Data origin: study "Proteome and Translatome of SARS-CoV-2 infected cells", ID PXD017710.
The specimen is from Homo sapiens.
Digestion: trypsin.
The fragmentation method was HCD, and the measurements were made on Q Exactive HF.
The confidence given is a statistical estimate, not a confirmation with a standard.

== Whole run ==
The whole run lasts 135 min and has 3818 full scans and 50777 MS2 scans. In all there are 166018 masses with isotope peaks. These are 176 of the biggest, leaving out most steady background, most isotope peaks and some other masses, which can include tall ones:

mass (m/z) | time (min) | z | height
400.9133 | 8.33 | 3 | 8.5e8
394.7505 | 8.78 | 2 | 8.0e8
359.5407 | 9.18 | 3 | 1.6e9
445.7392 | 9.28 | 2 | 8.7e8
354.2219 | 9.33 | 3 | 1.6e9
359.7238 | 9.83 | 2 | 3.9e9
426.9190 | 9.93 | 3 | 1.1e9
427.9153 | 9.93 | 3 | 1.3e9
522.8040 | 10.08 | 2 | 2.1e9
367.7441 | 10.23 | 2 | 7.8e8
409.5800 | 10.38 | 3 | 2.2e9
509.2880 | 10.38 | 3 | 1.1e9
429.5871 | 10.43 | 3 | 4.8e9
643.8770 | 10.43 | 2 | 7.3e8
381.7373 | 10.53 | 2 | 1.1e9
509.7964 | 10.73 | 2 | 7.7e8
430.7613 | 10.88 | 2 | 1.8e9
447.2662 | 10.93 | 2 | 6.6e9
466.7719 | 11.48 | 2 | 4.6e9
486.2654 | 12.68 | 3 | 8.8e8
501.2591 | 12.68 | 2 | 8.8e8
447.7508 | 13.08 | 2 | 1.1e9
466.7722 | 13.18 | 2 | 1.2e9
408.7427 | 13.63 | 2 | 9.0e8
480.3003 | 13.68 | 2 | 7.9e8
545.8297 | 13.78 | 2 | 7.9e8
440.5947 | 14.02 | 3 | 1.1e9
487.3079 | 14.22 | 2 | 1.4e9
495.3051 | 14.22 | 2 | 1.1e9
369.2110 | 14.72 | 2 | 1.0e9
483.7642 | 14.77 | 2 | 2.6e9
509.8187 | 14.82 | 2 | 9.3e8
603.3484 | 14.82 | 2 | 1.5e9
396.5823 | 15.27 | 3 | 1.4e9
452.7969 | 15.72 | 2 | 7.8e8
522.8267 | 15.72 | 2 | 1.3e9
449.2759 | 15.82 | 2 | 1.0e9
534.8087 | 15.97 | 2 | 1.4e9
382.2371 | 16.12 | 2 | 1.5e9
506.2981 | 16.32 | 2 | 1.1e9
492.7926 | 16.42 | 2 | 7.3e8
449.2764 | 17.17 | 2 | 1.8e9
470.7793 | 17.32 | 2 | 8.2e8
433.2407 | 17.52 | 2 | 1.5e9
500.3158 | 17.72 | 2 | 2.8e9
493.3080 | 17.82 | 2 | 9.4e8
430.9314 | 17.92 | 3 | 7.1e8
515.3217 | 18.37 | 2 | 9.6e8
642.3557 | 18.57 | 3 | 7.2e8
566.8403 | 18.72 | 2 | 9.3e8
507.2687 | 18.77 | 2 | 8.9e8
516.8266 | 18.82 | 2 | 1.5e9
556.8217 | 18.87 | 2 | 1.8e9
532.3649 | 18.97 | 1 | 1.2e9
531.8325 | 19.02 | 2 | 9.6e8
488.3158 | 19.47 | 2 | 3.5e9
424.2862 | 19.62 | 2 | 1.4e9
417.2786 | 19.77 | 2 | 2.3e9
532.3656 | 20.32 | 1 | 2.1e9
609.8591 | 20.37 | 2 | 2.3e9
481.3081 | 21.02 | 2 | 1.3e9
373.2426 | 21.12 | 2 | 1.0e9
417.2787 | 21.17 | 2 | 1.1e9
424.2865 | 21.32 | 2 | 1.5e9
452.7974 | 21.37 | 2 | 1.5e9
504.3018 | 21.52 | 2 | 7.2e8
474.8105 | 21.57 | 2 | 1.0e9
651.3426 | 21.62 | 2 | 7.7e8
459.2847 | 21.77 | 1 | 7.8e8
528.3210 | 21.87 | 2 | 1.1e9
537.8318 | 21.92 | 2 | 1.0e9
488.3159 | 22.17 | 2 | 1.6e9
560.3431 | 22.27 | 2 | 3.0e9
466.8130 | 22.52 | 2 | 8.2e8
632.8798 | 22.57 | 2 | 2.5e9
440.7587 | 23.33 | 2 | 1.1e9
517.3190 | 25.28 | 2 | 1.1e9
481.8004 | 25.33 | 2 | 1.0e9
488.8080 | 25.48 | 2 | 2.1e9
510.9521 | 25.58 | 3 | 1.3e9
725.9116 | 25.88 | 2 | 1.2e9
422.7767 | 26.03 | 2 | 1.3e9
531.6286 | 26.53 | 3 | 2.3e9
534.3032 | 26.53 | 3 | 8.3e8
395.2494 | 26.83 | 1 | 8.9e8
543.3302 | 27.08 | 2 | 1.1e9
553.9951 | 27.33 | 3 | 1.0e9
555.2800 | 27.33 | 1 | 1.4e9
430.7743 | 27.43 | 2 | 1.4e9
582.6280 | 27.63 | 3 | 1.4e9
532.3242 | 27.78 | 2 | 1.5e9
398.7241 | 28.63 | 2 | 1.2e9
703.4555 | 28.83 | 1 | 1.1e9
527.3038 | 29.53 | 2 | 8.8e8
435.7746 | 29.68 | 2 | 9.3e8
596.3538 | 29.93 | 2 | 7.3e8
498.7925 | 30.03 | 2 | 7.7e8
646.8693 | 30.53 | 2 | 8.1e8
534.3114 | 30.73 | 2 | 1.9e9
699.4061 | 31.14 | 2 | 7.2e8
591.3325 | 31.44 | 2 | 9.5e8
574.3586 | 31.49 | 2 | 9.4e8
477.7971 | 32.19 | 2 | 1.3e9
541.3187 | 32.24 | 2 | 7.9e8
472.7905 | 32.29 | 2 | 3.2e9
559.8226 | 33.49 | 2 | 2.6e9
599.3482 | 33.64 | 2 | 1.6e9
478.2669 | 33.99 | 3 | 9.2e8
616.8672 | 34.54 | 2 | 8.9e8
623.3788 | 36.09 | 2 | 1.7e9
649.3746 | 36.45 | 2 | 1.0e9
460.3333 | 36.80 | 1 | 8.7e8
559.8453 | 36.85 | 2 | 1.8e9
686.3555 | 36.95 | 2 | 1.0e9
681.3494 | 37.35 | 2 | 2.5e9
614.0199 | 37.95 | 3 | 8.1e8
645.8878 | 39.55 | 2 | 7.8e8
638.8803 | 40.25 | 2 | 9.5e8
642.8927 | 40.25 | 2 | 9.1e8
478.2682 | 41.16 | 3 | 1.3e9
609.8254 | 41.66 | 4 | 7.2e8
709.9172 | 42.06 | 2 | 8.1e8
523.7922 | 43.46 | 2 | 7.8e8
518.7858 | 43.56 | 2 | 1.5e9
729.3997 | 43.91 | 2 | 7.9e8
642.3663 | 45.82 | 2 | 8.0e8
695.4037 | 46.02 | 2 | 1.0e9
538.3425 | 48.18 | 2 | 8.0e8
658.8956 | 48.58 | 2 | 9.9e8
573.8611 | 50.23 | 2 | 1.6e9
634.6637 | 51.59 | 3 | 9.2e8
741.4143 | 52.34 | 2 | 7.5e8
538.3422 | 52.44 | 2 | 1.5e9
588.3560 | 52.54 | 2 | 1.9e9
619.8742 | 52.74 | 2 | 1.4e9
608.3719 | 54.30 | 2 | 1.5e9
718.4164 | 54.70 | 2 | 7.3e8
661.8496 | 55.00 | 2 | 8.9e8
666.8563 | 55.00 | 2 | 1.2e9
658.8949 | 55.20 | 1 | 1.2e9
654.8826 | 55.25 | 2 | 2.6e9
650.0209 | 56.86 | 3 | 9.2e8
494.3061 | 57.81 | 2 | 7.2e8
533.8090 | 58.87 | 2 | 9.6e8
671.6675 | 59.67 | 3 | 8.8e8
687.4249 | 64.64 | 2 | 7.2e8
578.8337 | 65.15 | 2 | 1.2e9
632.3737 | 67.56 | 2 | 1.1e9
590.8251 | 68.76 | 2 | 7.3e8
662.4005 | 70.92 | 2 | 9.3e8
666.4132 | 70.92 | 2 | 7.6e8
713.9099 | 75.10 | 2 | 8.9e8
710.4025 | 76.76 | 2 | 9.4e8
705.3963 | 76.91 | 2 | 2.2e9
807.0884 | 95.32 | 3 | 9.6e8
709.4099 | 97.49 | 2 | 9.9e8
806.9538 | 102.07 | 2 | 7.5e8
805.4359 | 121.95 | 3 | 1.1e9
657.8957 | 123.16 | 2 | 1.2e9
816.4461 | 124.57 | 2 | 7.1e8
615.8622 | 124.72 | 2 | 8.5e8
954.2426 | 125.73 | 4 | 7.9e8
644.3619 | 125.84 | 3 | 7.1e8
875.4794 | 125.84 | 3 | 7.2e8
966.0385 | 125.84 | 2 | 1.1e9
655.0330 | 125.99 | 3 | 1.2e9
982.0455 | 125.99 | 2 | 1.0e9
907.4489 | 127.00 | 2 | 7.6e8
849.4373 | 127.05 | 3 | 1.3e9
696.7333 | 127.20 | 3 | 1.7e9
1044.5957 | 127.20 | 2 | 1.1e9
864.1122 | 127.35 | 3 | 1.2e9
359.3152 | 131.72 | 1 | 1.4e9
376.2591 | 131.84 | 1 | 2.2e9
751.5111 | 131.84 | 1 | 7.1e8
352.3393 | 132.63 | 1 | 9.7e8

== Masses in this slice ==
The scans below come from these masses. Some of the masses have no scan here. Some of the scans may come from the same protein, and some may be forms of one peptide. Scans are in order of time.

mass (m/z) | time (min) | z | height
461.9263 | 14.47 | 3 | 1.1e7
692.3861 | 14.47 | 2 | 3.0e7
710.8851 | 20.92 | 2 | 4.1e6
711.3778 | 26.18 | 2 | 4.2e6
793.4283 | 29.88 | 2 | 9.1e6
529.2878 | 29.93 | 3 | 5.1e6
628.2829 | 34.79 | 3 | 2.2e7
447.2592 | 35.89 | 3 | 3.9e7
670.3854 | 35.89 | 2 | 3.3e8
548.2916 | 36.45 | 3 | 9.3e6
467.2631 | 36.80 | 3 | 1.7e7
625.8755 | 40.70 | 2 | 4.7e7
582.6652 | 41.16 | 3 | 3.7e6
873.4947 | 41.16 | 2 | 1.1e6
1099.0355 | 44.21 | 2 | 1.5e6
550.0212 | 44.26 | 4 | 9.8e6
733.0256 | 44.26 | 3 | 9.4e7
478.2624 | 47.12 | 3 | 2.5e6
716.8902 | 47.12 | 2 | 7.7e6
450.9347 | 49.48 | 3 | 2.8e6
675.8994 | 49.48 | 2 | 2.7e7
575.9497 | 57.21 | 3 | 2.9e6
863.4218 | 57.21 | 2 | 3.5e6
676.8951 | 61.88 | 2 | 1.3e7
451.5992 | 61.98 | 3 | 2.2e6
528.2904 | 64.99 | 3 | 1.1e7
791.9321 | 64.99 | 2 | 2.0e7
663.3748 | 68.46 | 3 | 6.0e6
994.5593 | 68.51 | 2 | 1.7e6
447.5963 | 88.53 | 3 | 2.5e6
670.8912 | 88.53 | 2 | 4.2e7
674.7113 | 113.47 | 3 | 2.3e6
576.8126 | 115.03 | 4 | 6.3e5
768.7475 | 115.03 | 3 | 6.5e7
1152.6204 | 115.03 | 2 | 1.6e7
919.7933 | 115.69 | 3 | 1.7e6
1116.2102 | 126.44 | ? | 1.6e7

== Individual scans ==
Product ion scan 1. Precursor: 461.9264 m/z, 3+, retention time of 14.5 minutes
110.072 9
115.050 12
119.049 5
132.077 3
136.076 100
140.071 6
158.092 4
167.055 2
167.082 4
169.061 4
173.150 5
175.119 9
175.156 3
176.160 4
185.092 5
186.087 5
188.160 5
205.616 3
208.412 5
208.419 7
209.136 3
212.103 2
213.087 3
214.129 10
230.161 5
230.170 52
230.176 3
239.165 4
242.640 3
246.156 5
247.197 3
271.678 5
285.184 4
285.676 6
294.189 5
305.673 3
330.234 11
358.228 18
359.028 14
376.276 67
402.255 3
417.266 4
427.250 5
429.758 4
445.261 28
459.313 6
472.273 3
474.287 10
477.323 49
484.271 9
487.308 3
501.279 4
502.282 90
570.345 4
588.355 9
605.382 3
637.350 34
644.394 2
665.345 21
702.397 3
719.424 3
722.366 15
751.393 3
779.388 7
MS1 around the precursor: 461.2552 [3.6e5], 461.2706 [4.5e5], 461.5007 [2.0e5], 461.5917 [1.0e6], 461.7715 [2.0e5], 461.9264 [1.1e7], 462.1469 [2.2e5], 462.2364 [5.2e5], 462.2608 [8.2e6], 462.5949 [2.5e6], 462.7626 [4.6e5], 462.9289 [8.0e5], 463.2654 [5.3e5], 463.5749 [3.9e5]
Explained peaks:
115.05: internal GG
136.08: Imm-Y
158.09: internal GQ-CO
186.09: internal GQ
230.16: y2-H2O^2
230.17: whole tag
239.17: y2^2
294.19: y3-H2O^2
330.23: a1
358.23: b1
376.28: y1
417.27: a2
427.25: b2-H2O
445.26: b2
459.31: y2-H2O
474.29: a3
477.32: y2
484.27: b3-H2O
502.28: b3
588.36: y3-NH3
605.38: y3
637.35: a4
644.39: y4-H2O
665.35: b4
702.40: y5-NH3
719.42: y5
722.37: b5
751.39: a6
779.39: b6
Suggested sequence: (+229.16)-QSGYGGQTK(+229.16), very strong, 99%

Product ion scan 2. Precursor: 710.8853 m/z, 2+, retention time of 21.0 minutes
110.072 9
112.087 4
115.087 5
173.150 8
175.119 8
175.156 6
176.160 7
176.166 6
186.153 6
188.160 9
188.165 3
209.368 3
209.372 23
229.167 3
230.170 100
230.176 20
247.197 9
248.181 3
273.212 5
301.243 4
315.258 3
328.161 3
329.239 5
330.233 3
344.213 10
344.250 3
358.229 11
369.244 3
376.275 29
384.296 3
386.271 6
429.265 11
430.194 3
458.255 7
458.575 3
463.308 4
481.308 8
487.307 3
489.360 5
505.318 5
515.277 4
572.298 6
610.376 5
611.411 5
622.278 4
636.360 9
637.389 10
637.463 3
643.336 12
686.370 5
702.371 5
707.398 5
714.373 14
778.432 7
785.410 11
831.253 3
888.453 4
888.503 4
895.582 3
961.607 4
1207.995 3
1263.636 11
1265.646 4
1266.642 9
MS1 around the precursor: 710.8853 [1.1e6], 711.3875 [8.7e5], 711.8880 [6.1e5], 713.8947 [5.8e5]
Explained peaks:
230.17: whole tag
344.21: b1
376.28: y1
458.26: b2
487.31: y2-H2O
505.32: y2
515.28: b3
572.30: b4
636.36: y3
643.34: b5
702.37: precursor-NH3^2
707.40: y4
714.37: b6
778.43: y5
785.41: b7
Suggested sequence: (+229.16)-NNGGAAAMEK(+229.16), very strong, 99%

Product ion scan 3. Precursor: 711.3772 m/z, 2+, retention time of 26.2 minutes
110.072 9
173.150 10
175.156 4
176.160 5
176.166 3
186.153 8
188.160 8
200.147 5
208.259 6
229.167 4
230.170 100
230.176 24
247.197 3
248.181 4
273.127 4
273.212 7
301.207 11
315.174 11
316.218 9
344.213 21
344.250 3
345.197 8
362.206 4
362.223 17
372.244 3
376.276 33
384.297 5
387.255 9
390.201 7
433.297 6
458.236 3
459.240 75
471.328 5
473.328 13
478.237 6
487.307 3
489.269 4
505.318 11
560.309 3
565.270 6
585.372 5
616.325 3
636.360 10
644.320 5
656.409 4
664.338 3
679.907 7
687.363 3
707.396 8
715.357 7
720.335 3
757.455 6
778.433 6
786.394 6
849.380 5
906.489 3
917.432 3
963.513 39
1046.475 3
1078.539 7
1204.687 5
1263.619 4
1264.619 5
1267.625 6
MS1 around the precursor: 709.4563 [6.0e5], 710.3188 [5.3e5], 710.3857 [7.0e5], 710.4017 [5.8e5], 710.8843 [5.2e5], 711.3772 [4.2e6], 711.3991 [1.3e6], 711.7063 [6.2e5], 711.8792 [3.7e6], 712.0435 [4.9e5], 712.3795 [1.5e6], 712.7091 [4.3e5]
Compared with scan 2, this peptide measures about 0.98 Da heavier. Recurring here: that scan's b1, y1, y2, y3, y4 and y5. Moved by the same mass: that scan's b2 to 459.24, b5 to 644.32, b6 to 715.36, b7 to 786.39.
Explained peaks:
230.17: whole tag
316.22: a1
344.21: b1
376.28: y1
459.24: b2
487.31: y2-H2O
505.32: y2
616.33: a5
636.36: y3
644.32: b5
687.36: a6
707.40: y4
715.36: b6
778.43: y5
786.39: b7
906.49: y7
917.43: b8
963.51: y8
1046.48: b9
1078.54: y9
Suggested sequence: (+229.16)-NN(+0.98)GGAAAMEK(+229.16), very strong, 99%

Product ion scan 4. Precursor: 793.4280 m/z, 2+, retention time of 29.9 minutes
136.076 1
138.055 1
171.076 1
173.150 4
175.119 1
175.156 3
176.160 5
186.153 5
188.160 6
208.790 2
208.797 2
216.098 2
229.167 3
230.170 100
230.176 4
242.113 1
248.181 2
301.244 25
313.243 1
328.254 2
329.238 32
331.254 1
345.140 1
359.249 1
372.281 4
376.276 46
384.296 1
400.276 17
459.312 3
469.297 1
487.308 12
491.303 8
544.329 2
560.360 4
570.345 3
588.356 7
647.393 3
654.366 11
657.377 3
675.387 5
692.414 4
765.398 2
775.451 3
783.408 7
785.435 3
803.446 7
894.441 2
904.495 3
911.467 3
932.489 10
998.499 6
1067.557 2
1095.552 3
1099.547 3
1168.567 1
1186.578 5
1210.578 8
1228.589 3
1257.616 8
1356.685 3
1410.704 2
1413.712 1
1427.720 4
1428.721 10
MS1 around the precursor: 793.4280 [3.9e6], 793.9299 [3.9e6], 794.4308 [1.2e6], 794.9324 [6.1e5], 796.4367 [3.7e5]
Explained peaks:
136.08: Imm-Y
216.10: internal SQ
230.17: whole tag
301.24: a1
329.24: b1
345.14: internal SQE
359.25: y1-NH3
372.28: a2
376.28: y1
400.28: b2
459.31: a3
469.30: b3-H2O
487.31: b3
491.30: y2
560.36: a4
570.35: b4-H2O
588.36: b4
647.39: a5
654.37: y3
657.38: b5-H2O
675.39: b5
765.40: y4-H2O
775.45: a6
783.41: y4
785.44: b6-H2O
803.45: b6
894.44: y5-NH3
904.50: a7
911.47: y5
932.49: b7
998.50: y6
1067.56: a8
1095.55: b8
1099.55: y7
1168.57: y8-H2O
1186.58: y8
1210.58: b9
1257.62: y9
Suggested sequence: (+229.16)-VASTSQEYDK(+229.16), very strong, 99%

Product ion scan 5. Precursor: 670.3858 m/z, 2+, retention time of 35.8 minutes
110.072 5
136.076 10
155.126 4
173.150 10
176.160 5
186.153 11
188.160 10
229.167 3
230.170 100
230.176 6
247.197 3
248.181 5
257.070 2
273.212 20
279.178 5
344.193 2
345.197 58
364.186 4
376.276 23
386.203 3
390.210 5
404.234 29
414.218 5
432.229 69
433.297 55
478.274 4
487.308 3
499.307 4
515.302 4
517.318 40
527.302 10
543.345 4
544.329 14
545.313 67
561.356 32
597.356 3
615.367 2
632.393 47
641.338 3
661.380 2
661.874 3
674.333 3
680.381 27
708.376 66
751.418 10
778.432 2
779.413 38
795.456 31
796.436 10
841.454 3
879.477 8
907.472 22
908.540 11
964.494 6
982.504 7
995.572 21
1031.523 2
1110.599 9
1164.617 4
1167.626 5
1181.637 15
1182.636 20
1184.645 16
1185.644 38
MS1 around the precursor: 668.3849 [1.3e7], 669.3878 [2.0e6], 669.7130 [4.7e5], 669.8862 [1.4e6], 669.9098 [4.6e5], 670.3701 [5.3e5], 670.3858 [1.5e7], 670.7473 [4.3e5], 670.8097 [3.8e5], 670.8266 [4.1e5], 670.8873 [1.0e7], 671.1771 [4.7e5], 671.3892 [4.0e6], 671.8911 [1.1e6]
Explained peaks:
136.08: Imm-Y
230.17: whole tag
345.20: b1
364.19: internal SLY
376.28: y1
404.23: a2
414.22: b2-H2O
432.23: b2
433.30: y2
517.32: a3
527.30: b3-H2O
543.35: y3-H2O
544.33: y3-NH3
545.31: b3
561.36: y3
615.37: y4-NH3
632.39: y4
661.38: precursor-H2O^2
661.87: precursor-NH3^2
680.38: a4
708.38: b4
751.42: a5
778.43: y5-NH3
779.41: b5
795.46: y5
879.48: a6
907.47: b6
908.54: y6
964.49: b7
995.57: y7
Suggested sequence: (+229.16)-DSLYAQGK(+229.16), very strong, 99%

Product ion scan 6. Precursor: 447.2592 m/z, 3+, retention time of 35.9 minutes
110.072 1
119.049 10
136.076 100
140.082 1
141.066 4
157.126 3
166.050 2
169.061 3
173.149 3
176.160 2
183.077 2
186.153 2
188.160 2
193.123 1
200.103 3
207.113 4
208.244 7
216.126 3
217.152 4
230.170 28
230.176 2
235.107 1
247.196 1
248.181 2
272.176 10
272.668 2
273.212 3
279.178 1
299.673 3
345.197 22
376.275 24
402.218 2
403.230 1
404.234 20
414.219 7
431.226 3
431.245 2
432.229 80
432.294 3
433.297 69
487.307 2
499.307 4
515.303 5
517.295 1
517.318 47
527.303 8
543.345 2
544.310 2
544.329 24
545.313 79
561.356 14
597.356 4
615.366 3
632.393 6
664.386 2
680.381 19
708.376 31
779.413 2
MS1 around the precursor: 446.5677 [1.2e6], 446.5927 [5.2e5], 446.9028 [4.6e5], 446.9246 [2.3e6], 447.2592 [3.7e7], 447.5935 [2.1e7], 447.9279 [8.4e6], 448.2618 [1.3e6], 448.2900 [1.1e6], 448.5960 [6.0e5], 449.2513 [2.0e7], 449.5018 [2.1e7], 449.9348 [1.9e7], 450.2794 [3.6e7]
The same neutral mass as scan 5, in a different charge state and at about the same time. Shared peaks include that scan's b2, b3, b4, b5, y1, y2, y3 and y4.
Explained peaks:
136.08: Imm-Y
200.10: internal AQ
207.11: internal YA-CO
217.15: y2^2
230.17: whole tag
235.11: internal YA
272.67: y3-NH3^2
345.20: b1
376.28: y1
404.23: a2
414.22: b2-H2O
432.23: b2
433.30: y2
517.32: a3
527.30: b3-H2O
543.35: y3-H2O
544.33: y3-NH3
545.31: b3
561.36: y3
615.37: y4-NH3
632.39: y4
680.38: a4
708.38: b4
779.41: b5
Suggested sequence: (+229.16)-DSLYAQGK(+229.16), very strong, 99%

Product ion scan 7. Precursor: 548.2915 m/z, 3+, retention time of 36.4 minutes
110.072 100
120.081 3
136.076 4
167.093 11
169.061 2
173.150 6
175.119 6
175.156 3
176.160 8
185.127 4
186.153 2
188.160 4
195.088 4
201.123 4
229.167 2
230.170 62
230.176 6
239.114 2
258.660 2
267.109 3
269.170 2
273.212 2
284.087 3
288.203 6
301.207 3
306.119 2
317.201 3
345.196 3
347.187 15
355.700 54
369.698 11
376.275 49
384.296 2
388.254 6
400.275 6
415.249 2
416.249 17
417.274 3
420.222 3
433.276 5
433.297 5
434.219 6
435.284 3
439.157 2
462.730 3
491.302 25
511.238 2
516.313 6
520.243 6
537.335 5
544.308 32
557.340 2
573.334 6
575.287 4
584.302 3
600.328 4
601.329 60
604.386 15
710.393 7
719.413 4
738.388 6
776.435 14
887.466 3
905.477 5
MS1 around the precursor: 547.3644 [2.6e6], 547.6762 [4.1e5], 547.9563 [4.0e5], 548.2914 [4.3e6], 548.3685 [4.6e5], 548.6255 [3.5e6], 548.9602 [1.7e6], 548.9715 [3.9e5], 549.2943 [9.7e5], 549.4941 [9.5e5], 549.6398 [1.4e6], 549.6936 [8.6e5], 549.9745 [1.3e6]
Explained peaks:
110.07: Imm-H
167.09: internal GH-CO
195.09: internal GH
230.17: whole tag
239.11: internal HE-CO
267.11: internal HE
369.70: b4^2
376.28: y1
388.25: a1
416.25: b1
434.22: b5^2
439.16: internal HEGD
462.73: b6^2
491.30: y2
511.24: b7-H2O^2
516.31: a2
520.24: b7^2
544.31: b2
573.33: a3
584.30: b3-NH3
601.33: b3
604.39: y3
710.39: a4
719.41: y4
738.39: b4
776.44: y5
887.47: y6-H2O
905.48: y6
Suggested sequence: (+229.16)-WQGHEGDIDK(+229.16), very strong, 99%

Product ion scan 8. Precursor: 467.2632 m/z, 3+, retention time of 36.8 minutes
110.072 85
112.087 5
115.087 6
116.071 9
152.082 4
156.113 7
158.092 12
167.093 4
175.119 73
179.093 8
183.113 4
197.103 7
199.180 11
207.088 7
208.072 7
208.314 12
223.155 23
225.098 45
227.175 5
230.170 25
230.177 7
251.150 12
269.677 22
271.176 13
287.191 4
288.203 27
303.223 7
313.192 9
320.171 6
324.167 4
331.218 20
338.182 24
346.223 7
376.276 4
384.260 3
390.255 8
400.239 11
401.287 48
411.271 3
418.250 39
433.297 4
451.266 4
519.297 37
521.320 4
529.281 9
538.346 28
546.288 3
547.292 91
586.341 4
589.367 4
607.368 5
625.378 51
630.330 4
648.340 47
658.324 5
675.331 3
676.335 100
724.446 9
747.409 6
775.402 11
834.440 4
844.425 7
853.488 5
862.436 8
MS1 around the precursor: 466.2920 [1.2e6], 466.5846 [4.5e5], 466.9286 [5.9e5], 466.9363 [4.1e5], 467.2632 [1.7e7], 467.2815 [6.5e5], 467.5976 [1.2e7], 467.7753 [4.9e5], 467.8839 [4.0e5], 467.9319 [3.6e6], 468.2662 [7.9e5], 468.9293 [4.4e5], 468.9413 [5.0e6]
Explained peaks:
110.07: Imm-H
112.09: Imm-R-NH3
158.09: y1-NH3
175.12: y1
197.10: internal SH-CO
199.18: internal IL-CO
207.09: internal SH-H2O
223.16: internal HI-CO
225.10: internal SH
227.18: internal IL
230.17: whole tag
251.15: internal HI
269.68: y4^2
271.18: y2-NH3
288.20: y2
303.22: a1
313.19: y5^2
320.17: internal SHI-H2O
324.17: internal VSH
331.22: b1
338.18: internal SHI
384.26: y3-NH3
390.26: a2
400.24: b2-H2O
401.29: y3
418.25: b2
451.27: internal SHIL
519.30: a3
521.32: y4-NH3
529.28: b3-H2O
538.35: y4
547.29: b3
607.37: y5-H2O
625.38: y5
648.34: a4
658.32: b4-H2O
676.34: b4
724.45: y6
747.41: a5
775.40: b5
834.44: a6
844.43: b6-H2O
853.49: y7
862.44: b6
Suggested sequence: (+229.16)-TSEEVSHILR, very strong, 99%

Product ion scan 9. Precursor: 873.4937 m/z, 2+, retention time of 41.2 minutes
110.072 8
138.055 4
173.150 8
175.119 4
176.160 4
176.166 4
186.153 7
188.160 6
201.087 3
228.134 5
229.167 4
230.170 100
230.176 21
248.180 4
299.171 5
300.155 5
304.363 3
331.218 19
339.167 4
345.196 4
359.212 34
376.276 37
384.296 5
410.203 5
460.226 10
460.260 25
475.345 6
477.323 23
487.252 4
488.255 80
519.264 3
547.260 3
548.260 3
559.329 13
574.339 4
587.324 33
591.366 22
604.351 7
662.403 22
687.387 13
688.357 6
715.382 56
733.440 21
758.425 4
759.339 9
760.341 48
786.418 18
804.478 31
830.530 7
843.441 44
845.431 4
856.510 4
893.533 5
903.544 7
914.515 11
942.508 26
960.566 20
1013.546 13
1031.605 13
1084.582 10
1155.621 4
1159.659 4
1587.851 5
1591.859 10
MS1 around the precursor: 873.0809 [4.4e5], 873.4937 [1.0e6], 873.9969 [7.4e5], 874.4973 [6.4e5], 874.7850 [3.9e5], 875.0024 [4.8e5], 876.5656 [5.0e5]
Explained peaks:
228.13: internal VQ
230.17: whole tag
299.17: internal VQA
331.22: a1
359.21: b1
376.28: y1
460.26: a2
477.32: y2
488.26: b2
559.33: a3
574.34: y3-NH3
587.32: b3
591.37: y3
662.40: y4
687.39: a4
715.38: b4
733.44: y5
758.43: a5
786.42: b5
804.48: y6
843.44: b6
903.54: y7
914.52: a7
942.51: b7
960.57: y8
1013.55: b8
1031.61: y9
1084.58: b9
1155.62: b10
1159.66: y10
Suggested sequence: (+229.16)-EEVQAGVAAANTK(+229.16), very strong, 99%

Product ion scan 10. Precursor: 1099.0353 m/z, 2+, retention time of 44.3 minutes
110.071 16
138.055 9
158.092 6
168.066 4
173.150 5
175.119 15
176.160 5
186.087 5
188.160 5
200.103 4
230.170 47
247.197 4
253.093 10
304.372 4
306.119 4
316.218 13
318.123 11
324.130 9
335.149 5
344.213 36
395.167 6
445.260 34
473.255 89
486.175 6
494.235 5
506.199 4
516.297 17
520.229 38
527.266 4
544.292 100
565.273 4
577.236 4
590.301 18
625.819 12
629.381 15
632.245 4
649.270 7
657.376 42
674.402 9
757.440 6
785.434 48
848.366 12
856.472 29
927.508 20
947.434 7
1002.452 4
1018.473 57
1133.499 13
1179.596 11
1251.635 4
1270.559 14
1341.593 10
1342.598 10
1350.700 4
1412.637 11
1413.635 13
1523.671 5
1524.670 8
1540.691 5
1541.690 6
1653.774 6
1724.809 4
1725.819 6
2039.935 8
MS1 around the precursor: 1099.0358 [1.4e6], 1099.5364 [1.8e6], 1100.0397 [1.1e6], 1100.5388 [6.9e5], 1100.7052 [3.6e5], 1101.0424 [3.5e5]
Explained peaks:
110.07: Imm-H
158.09: y1-NH3
175.12: y1
186.09: internal GQ
200.10: internal QA
230.17: whole tag
253.09: internal HD
316.22: a1
318.12: y2-NH3
324.13: internal AHD
335.15: y2
344.21: b1
395.17: internal AAHD
445.26: a2
473.26: b2
516.30: a3
520.23: y4
527.27: b3-NH3
544.29: b3
590.30: b9^2
625.82: b10^2
629.38: a4
632.25: y5-NH3
649.27: y5
657.38: b4
757.44: a5
785.43: b5
848.37: y7
856.47: b6
927.51: b7
947.43: y8
1018.47: y9
1133.50: y10
1179.60: b9
1270.56: y11
1341.59: y12
1342.60: y12 M+1
1412.64: y13
1413.64: y13 M+1
1523.67: y14-NH3
1524.67: y14-NH3 M+1
1540.69: y14
1541.69: y14 M+1
1653.77: y15
1724.81: y16
1725.82: y16 M+1
Suggested sequence: (+229.16)-NEAIQAAHDAVAQEGQC(+57.02)R, very strong, 99%

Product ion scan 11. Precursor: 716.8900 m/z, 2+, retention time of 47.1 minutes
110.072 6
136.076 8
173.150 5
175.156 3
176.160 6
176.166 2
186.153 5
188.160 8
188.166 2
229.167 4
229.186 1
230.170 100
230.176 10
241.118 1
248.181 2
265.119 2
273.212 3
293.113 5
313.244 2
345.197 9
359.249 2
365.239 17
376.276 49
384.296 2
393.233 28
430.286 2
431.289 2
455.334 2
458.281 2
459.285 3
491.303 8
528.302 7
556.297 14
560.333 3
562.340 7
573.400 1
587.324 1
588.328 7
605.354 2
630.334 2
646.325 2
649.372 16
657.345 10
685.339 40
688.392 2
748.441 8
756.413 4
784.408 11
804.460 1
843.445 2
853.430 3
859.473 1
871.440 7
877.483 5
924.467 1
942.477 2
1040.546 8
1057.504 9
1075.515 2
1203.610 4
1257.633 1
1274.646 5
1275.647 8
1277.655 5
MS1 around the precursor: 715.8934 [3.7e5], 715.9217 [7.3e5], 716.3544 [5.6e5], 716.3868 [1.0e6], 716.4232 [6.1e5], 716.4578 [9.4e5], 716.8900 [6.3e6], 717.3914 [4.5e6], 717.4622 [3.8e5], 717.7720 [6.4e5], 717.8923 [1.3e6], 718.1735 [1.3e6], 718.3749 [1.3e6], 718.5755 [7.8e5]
Explained peaks:
136.08: Imm-Y
230.17: whole tag
265.12: internal YE-CO
293.11: internal YE
359.25: y1-NH3
365.24: a1
376.28: y1
393.23: b1
491.30: y2
528.30: a2
556.30: b2
562.34: y3
649.37: y4
657.35: a3
685.34: b3
748.44: y5
756.41: a4
784.41: b4
843.45: a5
853.43: b5-H2O
859.47: y6-H2O
871.44: b5
877.48: y6
924.47: b6-H2O
942.48: b6
1040.55: y7
1057.50: b7
Suggested sequence: (+229.16)-YYEVSADK(+229.16), very strong, 99%

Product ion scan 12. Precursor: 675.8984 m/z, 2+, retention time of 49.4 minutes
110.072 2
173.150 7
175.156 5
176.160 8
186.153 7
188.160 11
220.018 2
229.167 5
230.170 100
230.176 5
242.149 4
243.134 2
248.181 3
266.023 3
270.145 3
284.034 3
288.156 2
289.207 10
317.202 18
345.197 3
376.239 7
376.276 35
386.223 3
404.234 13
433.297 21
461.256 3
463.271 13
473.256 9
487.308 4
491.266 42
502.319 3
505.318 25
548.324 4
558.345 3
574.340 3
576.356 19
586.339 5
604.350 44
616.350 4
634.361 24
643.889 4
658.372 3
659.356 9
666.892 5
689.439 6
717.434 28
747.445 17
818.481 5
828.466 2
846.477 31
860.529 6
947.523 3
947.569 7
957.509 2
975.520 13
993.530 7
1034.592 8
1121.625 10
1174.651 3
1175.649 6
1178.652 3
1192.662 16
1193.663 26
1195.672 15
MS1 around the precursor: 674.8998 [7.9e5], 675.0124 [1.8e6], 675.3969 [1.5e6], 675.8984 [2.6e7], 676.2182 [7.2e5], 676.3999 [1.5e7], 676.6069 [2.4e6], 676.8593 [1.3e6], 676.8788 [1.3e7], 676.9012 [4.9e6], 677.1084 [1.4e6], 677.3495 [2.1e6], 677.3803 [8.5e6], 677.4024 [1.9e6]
Explained peaks:
230.17: whole tag
243.13: internal LE
270.15: internal SSL-H2O
288.16: internal SSL
289.21: a1
317.20: b1
376.24: a2
376.28: y1
386.22: b2-H2O
404.23: b2
463.27: a3
473.26: b3-H2O
487.31: y2-H2O
491.27: b3
505.32: y2
576.36: a4
586.34: b4-H2O
604.35: b4
616.35: y3-H2O
634.36: y3
666.89: precursor-H2O^2
689.44: a5
717.43: b5
747.45: y4
818.48: a6
828.47: b6-H2O
846.48: b6
860.53: y5
947.52: a7
947.57: y6
957.51: b7-H2O
975.52: b7
1034.59: y7
Suggested sequence: (+229.16)-SSSLLEEK(+229.16), very strong, 99%

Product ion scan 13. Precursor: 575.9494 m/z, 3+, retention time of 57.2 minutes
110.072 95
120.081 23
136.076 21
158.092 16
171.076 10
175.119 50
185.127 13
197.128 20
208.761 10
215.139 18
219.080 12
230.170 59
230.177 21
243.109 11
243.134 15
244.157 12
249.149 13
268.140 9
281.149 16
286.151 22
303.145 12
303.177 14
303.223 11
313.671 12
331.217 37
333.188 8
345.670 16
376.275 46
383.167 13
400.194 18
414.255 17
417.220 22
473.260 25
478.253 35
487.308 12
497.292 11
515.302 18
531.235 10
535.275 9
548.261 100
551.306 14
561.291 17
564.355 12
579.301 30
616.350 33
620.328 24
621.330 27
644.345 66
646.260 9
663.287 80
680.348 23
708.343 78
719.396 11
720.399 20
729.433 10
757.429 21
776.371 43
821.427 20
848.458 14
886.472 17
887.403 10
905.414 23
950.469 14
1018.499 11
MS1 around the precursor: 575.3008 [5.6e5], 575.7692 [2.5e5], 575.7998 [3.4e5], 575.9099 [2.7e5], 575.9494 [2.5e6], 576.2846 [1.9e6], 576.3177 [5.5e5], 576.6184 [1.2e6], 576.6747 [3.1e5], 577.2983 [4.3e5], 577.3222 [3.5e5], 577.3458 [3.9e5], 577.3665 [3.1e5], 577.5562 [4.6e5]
Explained peaks:
158.09: y1-NH3
175.12: y1
215.14: internal EL-CO
230.17: whole tag
243.11: internal NQ
243.13: internal EL
286.15: y2-NH3
303.18: y2
303.22: a1
331.22: b1
400.19: y3-NH3
414.26: b2-CH4SO
417.22: y3
478.25: b2
515.30: b3-CH4SO
531.24: y4-NH3
548.26: y4
551.31: a3
561.29: b3-H2O
579.30: b3
644.35: b4-CH4SO
646.26: y5-NH3
663.29: y5
680.35: a4
708.34: b4
757.43: b5-CH4SO
776.37: y6
821.43: b5
886.47: b6-CH4SO
887.40: y7-H2O
905.41: y7
950.47: b6
1018.50: y8
Suggested sequence: (+229.16)-TM(+15.99)TELEIDMNQR, very strong, 99%

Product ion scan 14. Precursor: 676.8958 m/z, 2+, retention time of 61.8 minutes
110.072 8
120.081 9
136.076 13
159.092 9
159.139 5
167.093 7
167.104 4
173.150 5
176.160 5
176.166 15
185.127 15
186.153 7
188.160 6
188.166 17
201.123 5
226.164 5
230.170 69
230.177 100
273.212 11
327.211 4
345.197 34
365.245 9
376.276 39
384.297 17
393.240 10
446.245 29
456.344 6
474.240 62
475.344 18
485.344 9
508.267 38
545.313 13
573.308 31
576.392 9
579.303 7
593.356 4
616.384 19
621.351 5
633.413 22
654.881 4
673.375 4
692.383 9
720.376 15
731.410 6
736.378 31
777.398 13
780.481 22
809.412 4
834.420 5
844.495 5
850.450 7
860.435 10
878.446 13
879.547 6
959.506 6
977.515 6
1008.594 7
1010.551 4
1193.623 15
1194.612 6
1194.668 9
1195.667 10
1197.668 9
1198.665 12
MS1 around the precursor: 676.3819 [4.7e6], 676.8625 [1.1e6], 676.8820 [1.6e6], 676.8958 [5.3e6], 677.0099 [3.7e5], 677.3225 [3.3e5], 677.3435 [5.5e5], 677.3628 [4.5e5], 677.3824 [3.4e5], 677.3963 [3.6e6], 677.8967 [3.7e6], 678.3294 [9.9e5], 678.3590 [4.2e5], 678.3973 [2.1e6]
Explained peaks:
120.08: Imm-F
201.12: internal TV
230.17: whole tag
345.20: b1
376.28: y1
446.25: a2
474.24: b2
475.34: y2
545.31: a3
573.31: b3
576.39: y3
616.38: y4-NH3
633.41: y4
692.38: a4
720.38: b4
777.40: b5
780.48: y5
850.45: a6
860.44: b6-H2O
878.45: b6
879.55: y6
959.51: b7-H2O
977.52: b7
1008.59: y7
Suggested sequence: (+229.16)-DEVFGTVK(+229.16), very strong, 99%

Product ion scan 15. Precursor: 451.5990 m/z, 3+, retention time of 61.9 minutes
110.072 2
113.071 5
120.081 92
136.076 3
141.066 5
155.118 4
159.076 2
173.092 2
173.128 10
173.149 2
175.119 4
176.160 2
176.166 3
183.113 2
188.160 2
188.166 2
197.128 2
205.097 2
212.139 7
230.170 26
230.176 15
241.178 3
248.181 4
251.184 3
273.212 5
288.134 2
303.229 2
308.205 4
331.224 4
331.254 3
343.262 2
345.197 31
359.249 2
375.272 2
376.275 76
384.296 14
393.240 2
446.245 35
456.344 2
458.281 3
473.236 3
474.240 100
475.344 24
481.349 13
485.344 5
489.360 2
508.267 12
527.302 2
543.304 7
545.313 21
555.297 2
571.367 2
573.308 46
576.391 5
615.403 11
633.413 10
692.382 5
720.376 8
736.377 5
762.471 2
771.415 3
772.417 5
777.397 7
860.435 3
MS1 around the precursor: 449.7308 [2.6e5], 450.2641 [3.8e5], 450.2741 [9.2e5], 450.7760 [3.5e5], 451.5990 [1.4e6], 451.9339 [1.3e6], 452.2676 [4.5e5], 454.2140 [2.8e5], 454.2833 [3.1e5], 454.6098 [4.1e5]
The same neutral mass as scan 14, in a different charge state and at about the same time. The peaks in common include that scan's b2, b3, b4, b5, y1, y2, y3 and y4.
Explained peaks:
120.08: Imm-F
141.07: internal GT-H2O
159.08: internal GT
205.10: internal FG
230.17: whole tag
308.21: y4-H2O^2
345.20: b1
359.25: y1-NH3
376.28: y1
446.25: a2
474.24: b2
475.34: y2
545.31: a3
555.30: b3-H2O
573.31: b3
576.39: y3
615.40: y4-H2O
633.41: y4
692.38: a4
720.38: b4
762.47: y5-H2O
777.40: b5
860.44: b6-H2O
Suggested sequence: (+229.16)-DEVFGTVK(+229.16), very strong, 99%

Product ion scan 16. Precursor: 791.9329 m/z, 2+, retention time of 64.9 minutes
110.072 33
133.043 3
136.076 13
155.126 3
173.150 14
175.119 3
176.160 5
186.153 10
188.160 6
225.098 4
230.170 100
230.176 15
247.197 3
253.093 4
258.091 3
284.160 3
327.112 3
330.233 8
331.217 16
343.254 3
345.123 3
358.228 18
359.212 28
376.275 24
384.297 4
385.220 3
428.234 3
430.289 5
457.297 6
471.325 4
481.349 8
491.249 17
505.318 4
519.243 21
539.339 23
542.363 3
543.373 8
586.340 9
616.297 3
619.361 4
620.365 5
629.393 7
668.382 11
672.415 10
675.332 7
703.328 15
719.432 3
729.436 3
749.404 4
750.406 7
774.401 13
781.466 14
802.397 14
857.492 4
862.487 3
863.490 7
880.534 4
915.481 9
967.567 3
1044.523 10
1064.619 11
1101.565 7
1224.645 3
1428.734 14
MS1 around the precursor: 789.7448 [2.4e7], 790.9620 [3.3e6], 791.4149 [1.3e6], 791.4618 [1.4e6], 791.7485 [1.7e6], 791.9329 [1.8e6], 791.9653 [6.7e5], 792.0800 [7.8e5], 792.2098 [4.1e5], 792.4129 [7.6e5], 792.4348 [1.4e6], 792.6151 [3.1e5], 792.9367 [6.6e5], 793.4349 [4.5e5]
Explained peaks:
133.04: Imm-C(cam)
136.08: Imm-Y
230.17: whole tag
284.16: internal PSV
327.11: internal C(+57.02)PS-H2O
331.22: a1
345.12: internal C(+57.02)PS
359.21: b1
376.28: y1
491.25: a2
519.24: b2
539.34: y2
616.30: b3
668.38: y3
675.33: a4
703.33: b4
774.40: a5
781.47: y4
802.40: b5
880.53: y5
915.48: b6
967.57: y6
1044.52: b7
1064.62: y7
1224.65: y8
Suggested sequence: (+229.16)-EC(+57.02)PSVLEYK(+229.16), very strong, 99%
Another precursor seems to contribute: (+229.16)-QVEYLVNEK(+229.16), charge 2, m/z 790.46; its peaks: b2 457.30, y2 505.32, b3 586.34, y3 619.36, b4 749.40, b5 862.49

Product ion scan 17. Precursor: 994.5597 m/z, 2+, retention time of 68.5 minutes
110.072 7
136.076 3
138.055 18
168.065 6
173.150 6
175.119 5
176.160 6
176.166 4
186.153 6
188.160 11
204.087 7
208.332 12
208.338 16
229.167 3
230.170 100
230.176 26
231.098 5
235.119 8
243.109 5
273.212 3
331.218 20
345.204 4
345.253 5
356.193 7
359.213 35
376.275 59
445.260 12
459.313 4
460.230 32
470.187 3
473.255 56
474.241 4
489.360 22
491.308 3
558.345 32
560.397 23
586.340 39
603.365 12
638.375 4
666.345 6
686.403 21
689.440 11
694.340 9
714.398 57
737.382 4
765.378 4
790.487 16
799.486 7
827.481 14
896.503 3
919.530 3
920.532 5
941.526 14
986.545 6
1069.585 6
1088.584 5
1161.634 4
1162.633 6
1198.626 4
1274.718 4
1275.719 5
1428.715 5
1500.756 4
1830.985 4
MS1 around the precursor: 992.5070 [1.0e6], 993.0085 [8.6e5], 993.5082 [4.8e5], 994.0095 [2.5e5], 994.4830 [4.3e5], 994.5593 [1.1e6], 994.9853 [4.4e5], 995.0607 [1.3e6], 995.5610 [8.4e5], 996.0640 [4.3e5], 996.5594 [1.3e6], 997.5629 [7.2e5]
Explained peaks:
230.17: whole tag
231.10: internal ET
243.11: internal NQ
331.22: a1
356.19: internal NLQ
359.21: b1
376.28: y1
445.26: a2
473.26: b2
489.36: y2
558.35: a3
560.40: y3
586.34: b3
686.40: a4
689.44: y4
714.40: b4
790.49: y5
799.49: a5
827.48: b5
919.53: y6
941.53: b6
1069.59: b7
1161.63: y8
1162.63: y8 M+1
1198.63: b8
1274.72: y9
1275.72: y9 M+1
1428.72: b10
Suggested sequence: (+229.16)-ENLQLNQETEAIK(+229.16), very strong, 99%

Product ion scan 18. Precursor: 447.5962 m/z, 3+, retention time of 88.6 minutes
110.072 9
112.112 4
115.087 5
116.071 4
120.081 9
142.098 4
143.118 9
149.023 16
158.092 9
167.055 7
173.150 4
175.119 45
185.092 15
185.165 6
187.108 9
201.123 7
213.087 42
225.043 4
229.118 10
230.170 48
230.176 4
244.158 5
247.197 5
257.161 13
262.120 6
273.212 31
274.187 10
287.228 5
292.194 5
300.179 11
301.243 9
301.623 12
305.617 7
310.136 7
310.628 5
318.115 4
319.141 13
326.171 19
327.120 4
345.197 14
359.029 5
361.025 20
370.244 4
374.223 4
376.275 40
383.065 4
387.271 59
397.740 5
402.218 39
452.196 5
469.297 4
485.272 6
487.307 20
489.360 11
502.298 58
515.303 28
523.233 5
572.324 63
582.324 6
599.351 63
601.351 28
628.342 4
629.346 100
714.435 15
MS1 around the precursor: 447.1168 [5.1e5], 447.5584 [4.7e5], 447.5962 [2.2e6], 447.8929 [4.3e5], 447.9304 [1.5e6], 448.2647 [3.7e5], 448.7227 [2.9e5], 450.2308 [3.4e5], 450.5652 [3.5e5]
Explained peaks:
158.09: y1-NH3
175.12: y1
185.09: internal PD-CO
201.12: internal DI-CO
213.09: internal PD
229.12: internal DI
230.17: whole tag
257.16: y2-NH3
274.19: y2
300.18: y5^2
326.17: internal LPD
345.20: b1
370.24: y3-NH3
374.22: a2
387.27: y3
402.22: b2
485.27: y4-NH3
487.31: a3
502.30: y4
515.30: b3
572.32: b4
582.32: y5-NH3
599.35: y5
601.35: a5
629.35: b5
Suggested sequence: (+229.16)-DGLGGLPDIVR, very strong, 99%

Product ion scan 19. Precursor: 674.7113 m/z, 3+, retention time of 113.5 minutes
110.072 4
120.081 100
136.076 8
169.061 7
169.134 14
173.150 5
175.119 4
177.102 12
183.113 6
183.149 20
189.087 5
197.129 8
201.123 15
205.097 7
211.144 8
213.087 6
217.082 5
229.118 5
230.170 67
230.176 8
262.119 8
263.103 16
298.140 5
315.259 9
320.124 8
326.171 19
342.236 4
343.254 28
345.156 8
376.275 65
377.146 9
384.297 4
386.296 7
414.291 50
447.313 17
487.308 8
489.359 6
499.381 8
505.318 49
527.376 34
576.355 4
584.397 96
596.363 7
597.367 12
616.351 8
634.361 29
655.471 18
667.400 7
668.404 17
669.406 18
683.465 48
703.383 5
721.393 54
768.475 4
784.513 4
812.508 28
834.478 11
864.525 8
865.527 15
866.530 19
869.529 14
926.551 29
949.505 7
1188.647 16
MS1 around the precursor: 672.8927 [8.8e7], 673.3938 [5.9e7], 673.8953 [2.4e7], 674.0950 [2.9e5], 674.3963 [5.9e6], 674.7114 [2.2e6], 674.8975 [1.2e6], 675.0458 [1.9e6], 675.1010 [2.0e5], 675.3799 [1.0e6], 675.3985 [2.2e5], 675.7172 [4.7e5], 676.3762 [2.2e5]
Explained peaks:
120.08: Imm-F
177.10: internal GF-CO
183.11: internal LS-H2O
189.09: internal SE-CO
201.12: internal LS
205.10: internal GF
217.08: internal SE
229.12: internal VE
230.17: whole tag
262.12: internal GGF
263.10: internal FD
315.26: a1
320.12: internal GFD
343.25: b1
376.28: y1
377.15: internal GGFD
386.30: a2
414.29: b2
487.31: y2-H2O
499.38: a3
505.32: y2
527.38: b3
584.40: b4
616.35: y3-H2O
634.36: y3
655.47: a5
683.47: b5
703.38: y4-H2O
721.39: y4
784.51: a6
812.51: b6
834.48: y5
869.53: b7
926.55: b8
949.51: y6
1188.65: b10
Suggested sequence: (+229.16)-LAIGVEGGFDLSEEK(+229.16), very strong, 99%

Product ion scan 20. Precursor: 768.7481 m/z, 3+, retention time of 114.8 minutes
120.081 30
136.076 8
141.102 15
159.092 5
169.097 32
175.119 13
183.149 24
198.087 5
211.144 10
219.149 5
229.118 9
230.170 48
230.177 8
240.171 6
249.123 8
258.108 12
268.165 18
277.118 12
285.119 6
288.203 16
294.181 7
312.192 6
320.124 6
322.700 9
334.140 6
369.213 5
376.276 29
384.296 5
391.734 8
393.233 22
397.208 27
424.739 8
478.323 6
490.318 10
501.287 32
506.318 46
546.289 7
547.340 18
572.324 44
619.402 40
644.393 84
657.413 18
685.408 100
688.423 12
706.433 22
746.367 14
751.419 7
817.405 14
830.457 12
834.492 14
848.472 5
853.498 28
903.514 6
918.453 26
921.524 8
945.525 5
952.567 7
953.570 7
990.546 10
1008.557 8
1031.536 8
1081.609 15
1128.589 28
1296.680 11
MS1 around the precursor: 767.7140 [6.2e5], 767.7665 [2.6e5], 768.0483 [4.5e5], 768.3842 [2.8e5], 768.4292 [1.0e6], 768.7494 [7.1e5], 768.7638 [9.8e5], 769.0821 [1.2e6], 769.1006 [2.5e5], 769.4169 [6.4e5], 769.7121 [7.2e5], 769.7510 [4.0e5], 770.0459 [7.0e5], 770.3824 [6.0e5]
Explained peaks:
136.08: Imm-Y
175.12: y1
230.17: whole tag
288.20: y2
294.18: internal PLT-H2O
312.19: internal PLT
393.23: b1
478.32: a2
506.32: b2
546.29: y4
619.40: b3
688.42: b4-H2O
706.43: b4
746.37: y6
817.41: y7
834.49: b5
903.51: b6-H2O
918.45: y8
921.52: b6
990.55: b7-H2O
1008.56: b7
1031.54: y9
1128.59: y10
1296.68: y12
Suggested sequence: (+229.16)-YLLSQSSPAPLTAAEEELR, very strong, 99%

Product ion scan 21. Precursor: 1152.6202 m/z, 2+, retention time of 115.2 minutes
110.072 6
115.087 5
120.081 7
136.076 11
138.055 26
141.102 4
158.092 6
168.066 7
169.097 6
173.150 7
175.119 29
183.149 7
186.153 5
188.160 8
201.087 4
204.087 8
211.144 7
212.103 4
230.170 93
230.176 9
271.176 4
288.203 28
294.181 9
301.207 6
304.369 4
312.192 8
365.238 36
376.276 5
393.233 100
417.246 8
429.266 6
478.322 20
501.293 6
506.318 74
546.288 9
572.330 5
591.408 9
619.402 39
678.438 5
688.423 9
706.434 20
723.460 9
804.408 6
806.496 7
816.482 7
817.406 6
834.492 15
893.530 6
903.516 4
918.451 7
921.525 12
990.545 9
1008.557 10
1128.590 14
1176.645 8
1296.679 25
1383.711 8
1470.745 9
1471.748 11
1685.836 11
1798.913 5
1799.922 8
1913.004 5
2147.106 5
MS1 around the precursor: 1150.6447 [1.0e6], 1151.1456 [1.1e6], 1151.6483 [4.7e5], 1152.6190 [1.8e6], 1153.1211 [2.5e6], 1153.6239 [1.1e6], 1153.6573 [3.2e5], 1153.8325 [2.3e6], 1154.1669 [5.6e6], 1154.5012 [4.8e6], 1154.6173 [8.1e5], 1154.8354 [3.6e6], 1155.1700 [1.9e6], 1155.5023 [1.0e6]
Same neutral mass as scan 20, at another charge and at about the same time. The peaks in common include scan 20's b7, y1, y2, y4, y7, y8, y10 and y12.
Explained peaks:
136.08: Imm-Y
141.10: internal PA-CO
158.09: y1-NH3
169.10: internal PA
175.12: y1
183.15: internal PL-CO
201.09: internal AE
211.14: internal PL
230.17: whole tag
271.18: y2-NH3
288.20: y2
294.18: internal PLT-H2O
312.19: internal PLT
365.24: a1
393.23: b1
417.25: y3
478.32: a2
506.32: b2
546.29: y4
591.41: a3
619.40: b3
678.44: a4
688.42: b4-H2O
706.43: b4
806.50: a5
816.48: b5-H2O
817.41: y7
834.49: b5
893.53: a6
903.52: b6-H2O
918.45: y8
921.53: b6
990.55: b7-H2O
1008.56: b7
1128.59: y10
1176.65: b9
1296.68: y12
1383.71: y13
1470.75: y14
1471.75: y14 M+1
1685.84: y16
1798.91: y17
1799.92: y17 M+1
Suggested sequence: (+229.16)-YLLSQSSPAPLTAAEEELR, very strong, 99%

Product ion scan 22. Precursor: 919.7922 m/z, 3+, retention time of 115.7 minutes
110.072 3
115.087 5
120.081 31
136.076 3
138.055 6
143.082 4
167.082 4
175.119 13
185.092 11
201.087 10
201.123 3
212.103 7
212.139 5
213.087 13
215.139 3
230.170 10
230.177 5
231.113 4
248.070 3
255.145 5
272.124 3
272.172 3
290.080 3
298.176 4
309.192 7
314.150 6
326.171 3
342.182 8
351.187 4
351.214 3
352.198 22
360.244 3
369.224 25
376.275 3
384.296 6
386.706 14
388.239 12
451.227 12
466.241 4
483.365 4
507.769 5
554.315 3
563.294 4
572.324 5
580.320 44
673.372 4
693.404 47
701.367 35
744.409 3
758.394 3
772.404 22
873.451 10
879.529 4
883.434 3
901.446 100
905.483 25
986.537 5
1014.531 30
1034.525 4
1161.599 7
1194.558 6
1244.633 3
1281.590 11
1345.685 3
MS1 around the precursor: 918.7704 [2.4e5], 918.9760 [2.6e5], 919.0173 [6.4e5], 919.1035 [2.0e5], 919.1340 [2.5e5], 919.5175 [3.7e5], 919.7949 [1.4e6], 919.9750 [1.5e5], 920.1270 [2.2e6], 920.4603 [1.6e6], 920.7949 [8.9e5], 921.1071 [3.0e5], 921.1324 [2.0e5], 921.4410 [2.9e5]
Explained peaks:
120.08: Imm-F
167.08: internal PS-H2O
175.12: y1
185.09: internal PS
201.09: internal EA
201.12: internal LS
212.10: internal PN
213.09: internal PD
215.14: internal TL
230.17: whole tag
248.07: internal SC(+57.02)
255.15: y2-NH3
272.17: y2
290.08: internal C(+57.02)E
326.17: internal PDI
351.21: y3-H2O
352.20: y3-NH3
360.24: a2
369.22: y3
388.24: b2
466.24: y4-NH3
554.32: b4-H2O
563.29: y5-NH3
572.32: b4
580.32: y5
673.37: a5
693.40: y6
701.37: b5
744.41: a6
772.40: b6
873.45: a7
883.43: b7-H2O
901.45: b7
905.48: y8
986.54: a8
1014.53: b8
1034.53: y9
1161.60: b9
1194.56: y10
1244.63: b10-H2O
1281.59: y11
1345.69: b11-H2O
Suggested sequence: (+229.16)-GTPSEAEIFTTLSC(+57.02)EPDIPNPPR, very strong, 99%

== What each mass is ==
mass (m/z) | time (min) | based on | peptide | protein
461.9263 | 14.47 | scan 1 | (+229.16)-QSGYGGQTK(+229.16) | RPL36A (or a close relative)
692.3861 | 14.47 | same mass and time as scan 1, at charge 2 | (+229.16)-QSGYGGQTK(+229.16) | RPL36A (or a close relative)
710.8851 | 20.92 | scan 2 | (+229.16)-NNGGAAAMEK(+229.16) | PSAT1
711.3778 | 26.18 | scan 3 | (+229.16)-NN(+0.98)GGAAAMEK(+229.16) | PSAT1
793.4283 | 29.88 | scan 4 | (+229.16)-VASTSQEYDK(+229.16) | GAK
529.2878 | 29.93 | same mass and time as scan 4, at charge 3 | (+229.16)-VASTSQEYDK(+229.16) | GAK
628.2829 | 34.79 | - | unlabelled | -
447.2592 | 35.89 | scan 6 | (+229.16)-DSLYAQGK(+229.16) | RPL36A
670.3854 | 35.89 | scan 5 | (+229.16)-DSLYAQGK(+229.16) | RPL36A
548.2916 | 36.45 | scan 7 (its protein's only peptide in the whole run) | (+229.16)-WQGHEGDIDK(+229.16) | GCNT3 (rests on one peptide)
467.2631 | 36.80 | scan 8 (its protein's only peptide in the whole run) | (+229.16)-TSEEVSHILR | D2HGDH (rests on one peptide)
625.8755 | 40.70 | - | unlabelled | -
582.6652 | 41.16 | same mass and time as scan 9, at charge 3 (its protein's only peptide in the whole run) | (+229.16)-EEVQAGVAAANTK(+229.16) | IQGAP3 (rests on one peptide)
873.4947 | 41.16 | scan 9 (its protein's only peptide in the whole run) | (+229.16)-EEVQAGVAAANTK(+229.16) | IQGAP3 (rests on one peptide)
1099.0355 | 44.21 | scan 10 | (+229.16)-NEAIQAAHDAVAQEGQC(+57.02)R | UCHL1
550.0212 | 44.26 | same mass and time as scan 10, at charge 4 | (+229.16)-NEAIQAAHDAVAQEGQC(+57.02)R | UCHL1
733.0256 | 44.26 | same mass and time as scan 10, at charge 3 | (+229.16)-NEAIQAAHDAVAQEGQC(+57.02)R | UCHL1
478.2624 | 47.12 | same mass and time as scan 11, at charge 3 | (+229.16)-YYEVSADK(+229.16) | CORO2A
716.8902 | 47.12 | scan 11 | (+229.16)-YYEVSADK(+229.16) | CORO2A
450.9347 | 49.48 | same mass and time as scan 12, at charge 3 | (+229.16)-SSSLLEEK(+229.16) | CORO2A
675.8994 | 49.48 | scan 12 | (+229.16)-SSSLLEEK(+229.16) | CORO2A
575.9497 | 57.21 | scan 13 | (+229.16)-TM(+15.99)TELEIDMNQR | USP5
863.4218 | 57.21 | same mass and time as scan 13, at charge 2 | (+229.16)-TM(+15.99)TELEIDMNQR | USP5
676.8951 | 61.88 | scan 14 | (+229.16)-DEVFGTVK(+229.16) | TWF1
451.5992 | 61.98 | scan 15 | (+229.16)-DEVFGTVK(+229.16) | TWF1
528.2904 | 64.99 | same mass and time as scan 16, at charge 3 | (+229.16)-EC(+57.02)PSVLEYK(+229.16) | PSAT1
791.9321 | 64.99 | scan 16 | (+229.16)-EC(+57.02)PSVLEYK(+229.16) | PSAT1
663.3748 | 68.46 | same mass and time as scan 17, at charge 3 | (+229.16)-ENLQLNQETEAIK(+229.16) | PTER
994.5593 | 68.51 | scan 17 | (+229.16)-ENLQLNQETEAIK(+229.16) | PTER
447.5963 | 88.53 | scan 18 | (+229.16)-DGLGGLPDIVR | USP5
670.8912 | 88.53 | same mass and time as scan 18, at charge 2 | (+229.16)-DGLGGLPDIVR | USP5
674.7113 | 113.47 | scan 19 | (+229.16)-LAIGVEGGFDLSEEK(+229.16) | USP5
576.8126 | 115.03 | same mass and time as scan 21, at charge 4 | (+229.16)-YLLSQSSPAPLTAAEEELR | TWF1
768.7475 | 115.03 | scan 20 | (+229.16)-YLLSQSSPAPLTAAEEELR | TWF1
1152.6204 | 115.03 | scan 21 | (+229.16)-YLLSQSSPAPLTAAEEELR | TWF1
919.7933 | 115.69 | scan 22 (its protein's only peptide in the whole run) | (+229.16)-GTPSEAEIFTTLSC(+57.02)EPDIPNPPR | FNDC3A (rests on one peptide)
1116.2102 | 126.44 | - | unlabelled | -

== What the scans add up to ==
- Scans 1, 5 and 6: 2 peptides of Large ribosomal subunit protein eL42 (RPL36A, P83881). These scans cover residues 31-38 and 45-53 of its 106 residues. 1 of the peptides could also come from a close relative.
- Scans 2, 3 and 16: 2 peptides of Phosphoserine aminotransferase (PSAT1, Q9Y617). These scans cover residues 223-231 and 260-269 of its 370 residues.
- Scans 11 and 12: 2 peptides of Coronin-2A (CORO2A, Q92828). These scans cover residues 297-304 and 441-448 of its 525 residues.
- Scans 13, 18 and 19: 3 peptides of Ubiquitin carboxyl-terminal hydrolase 5 (USP5, P45974). These scans cover residues 99-113, 134-144 and 292-303 of its 858 residues.
- Scans 14, 15, 20 and 21: 2 peptides of Twinfilin-1 (TWF1, Q12792). These scans cover residues 119-126 and 137-155 of its 350 residues.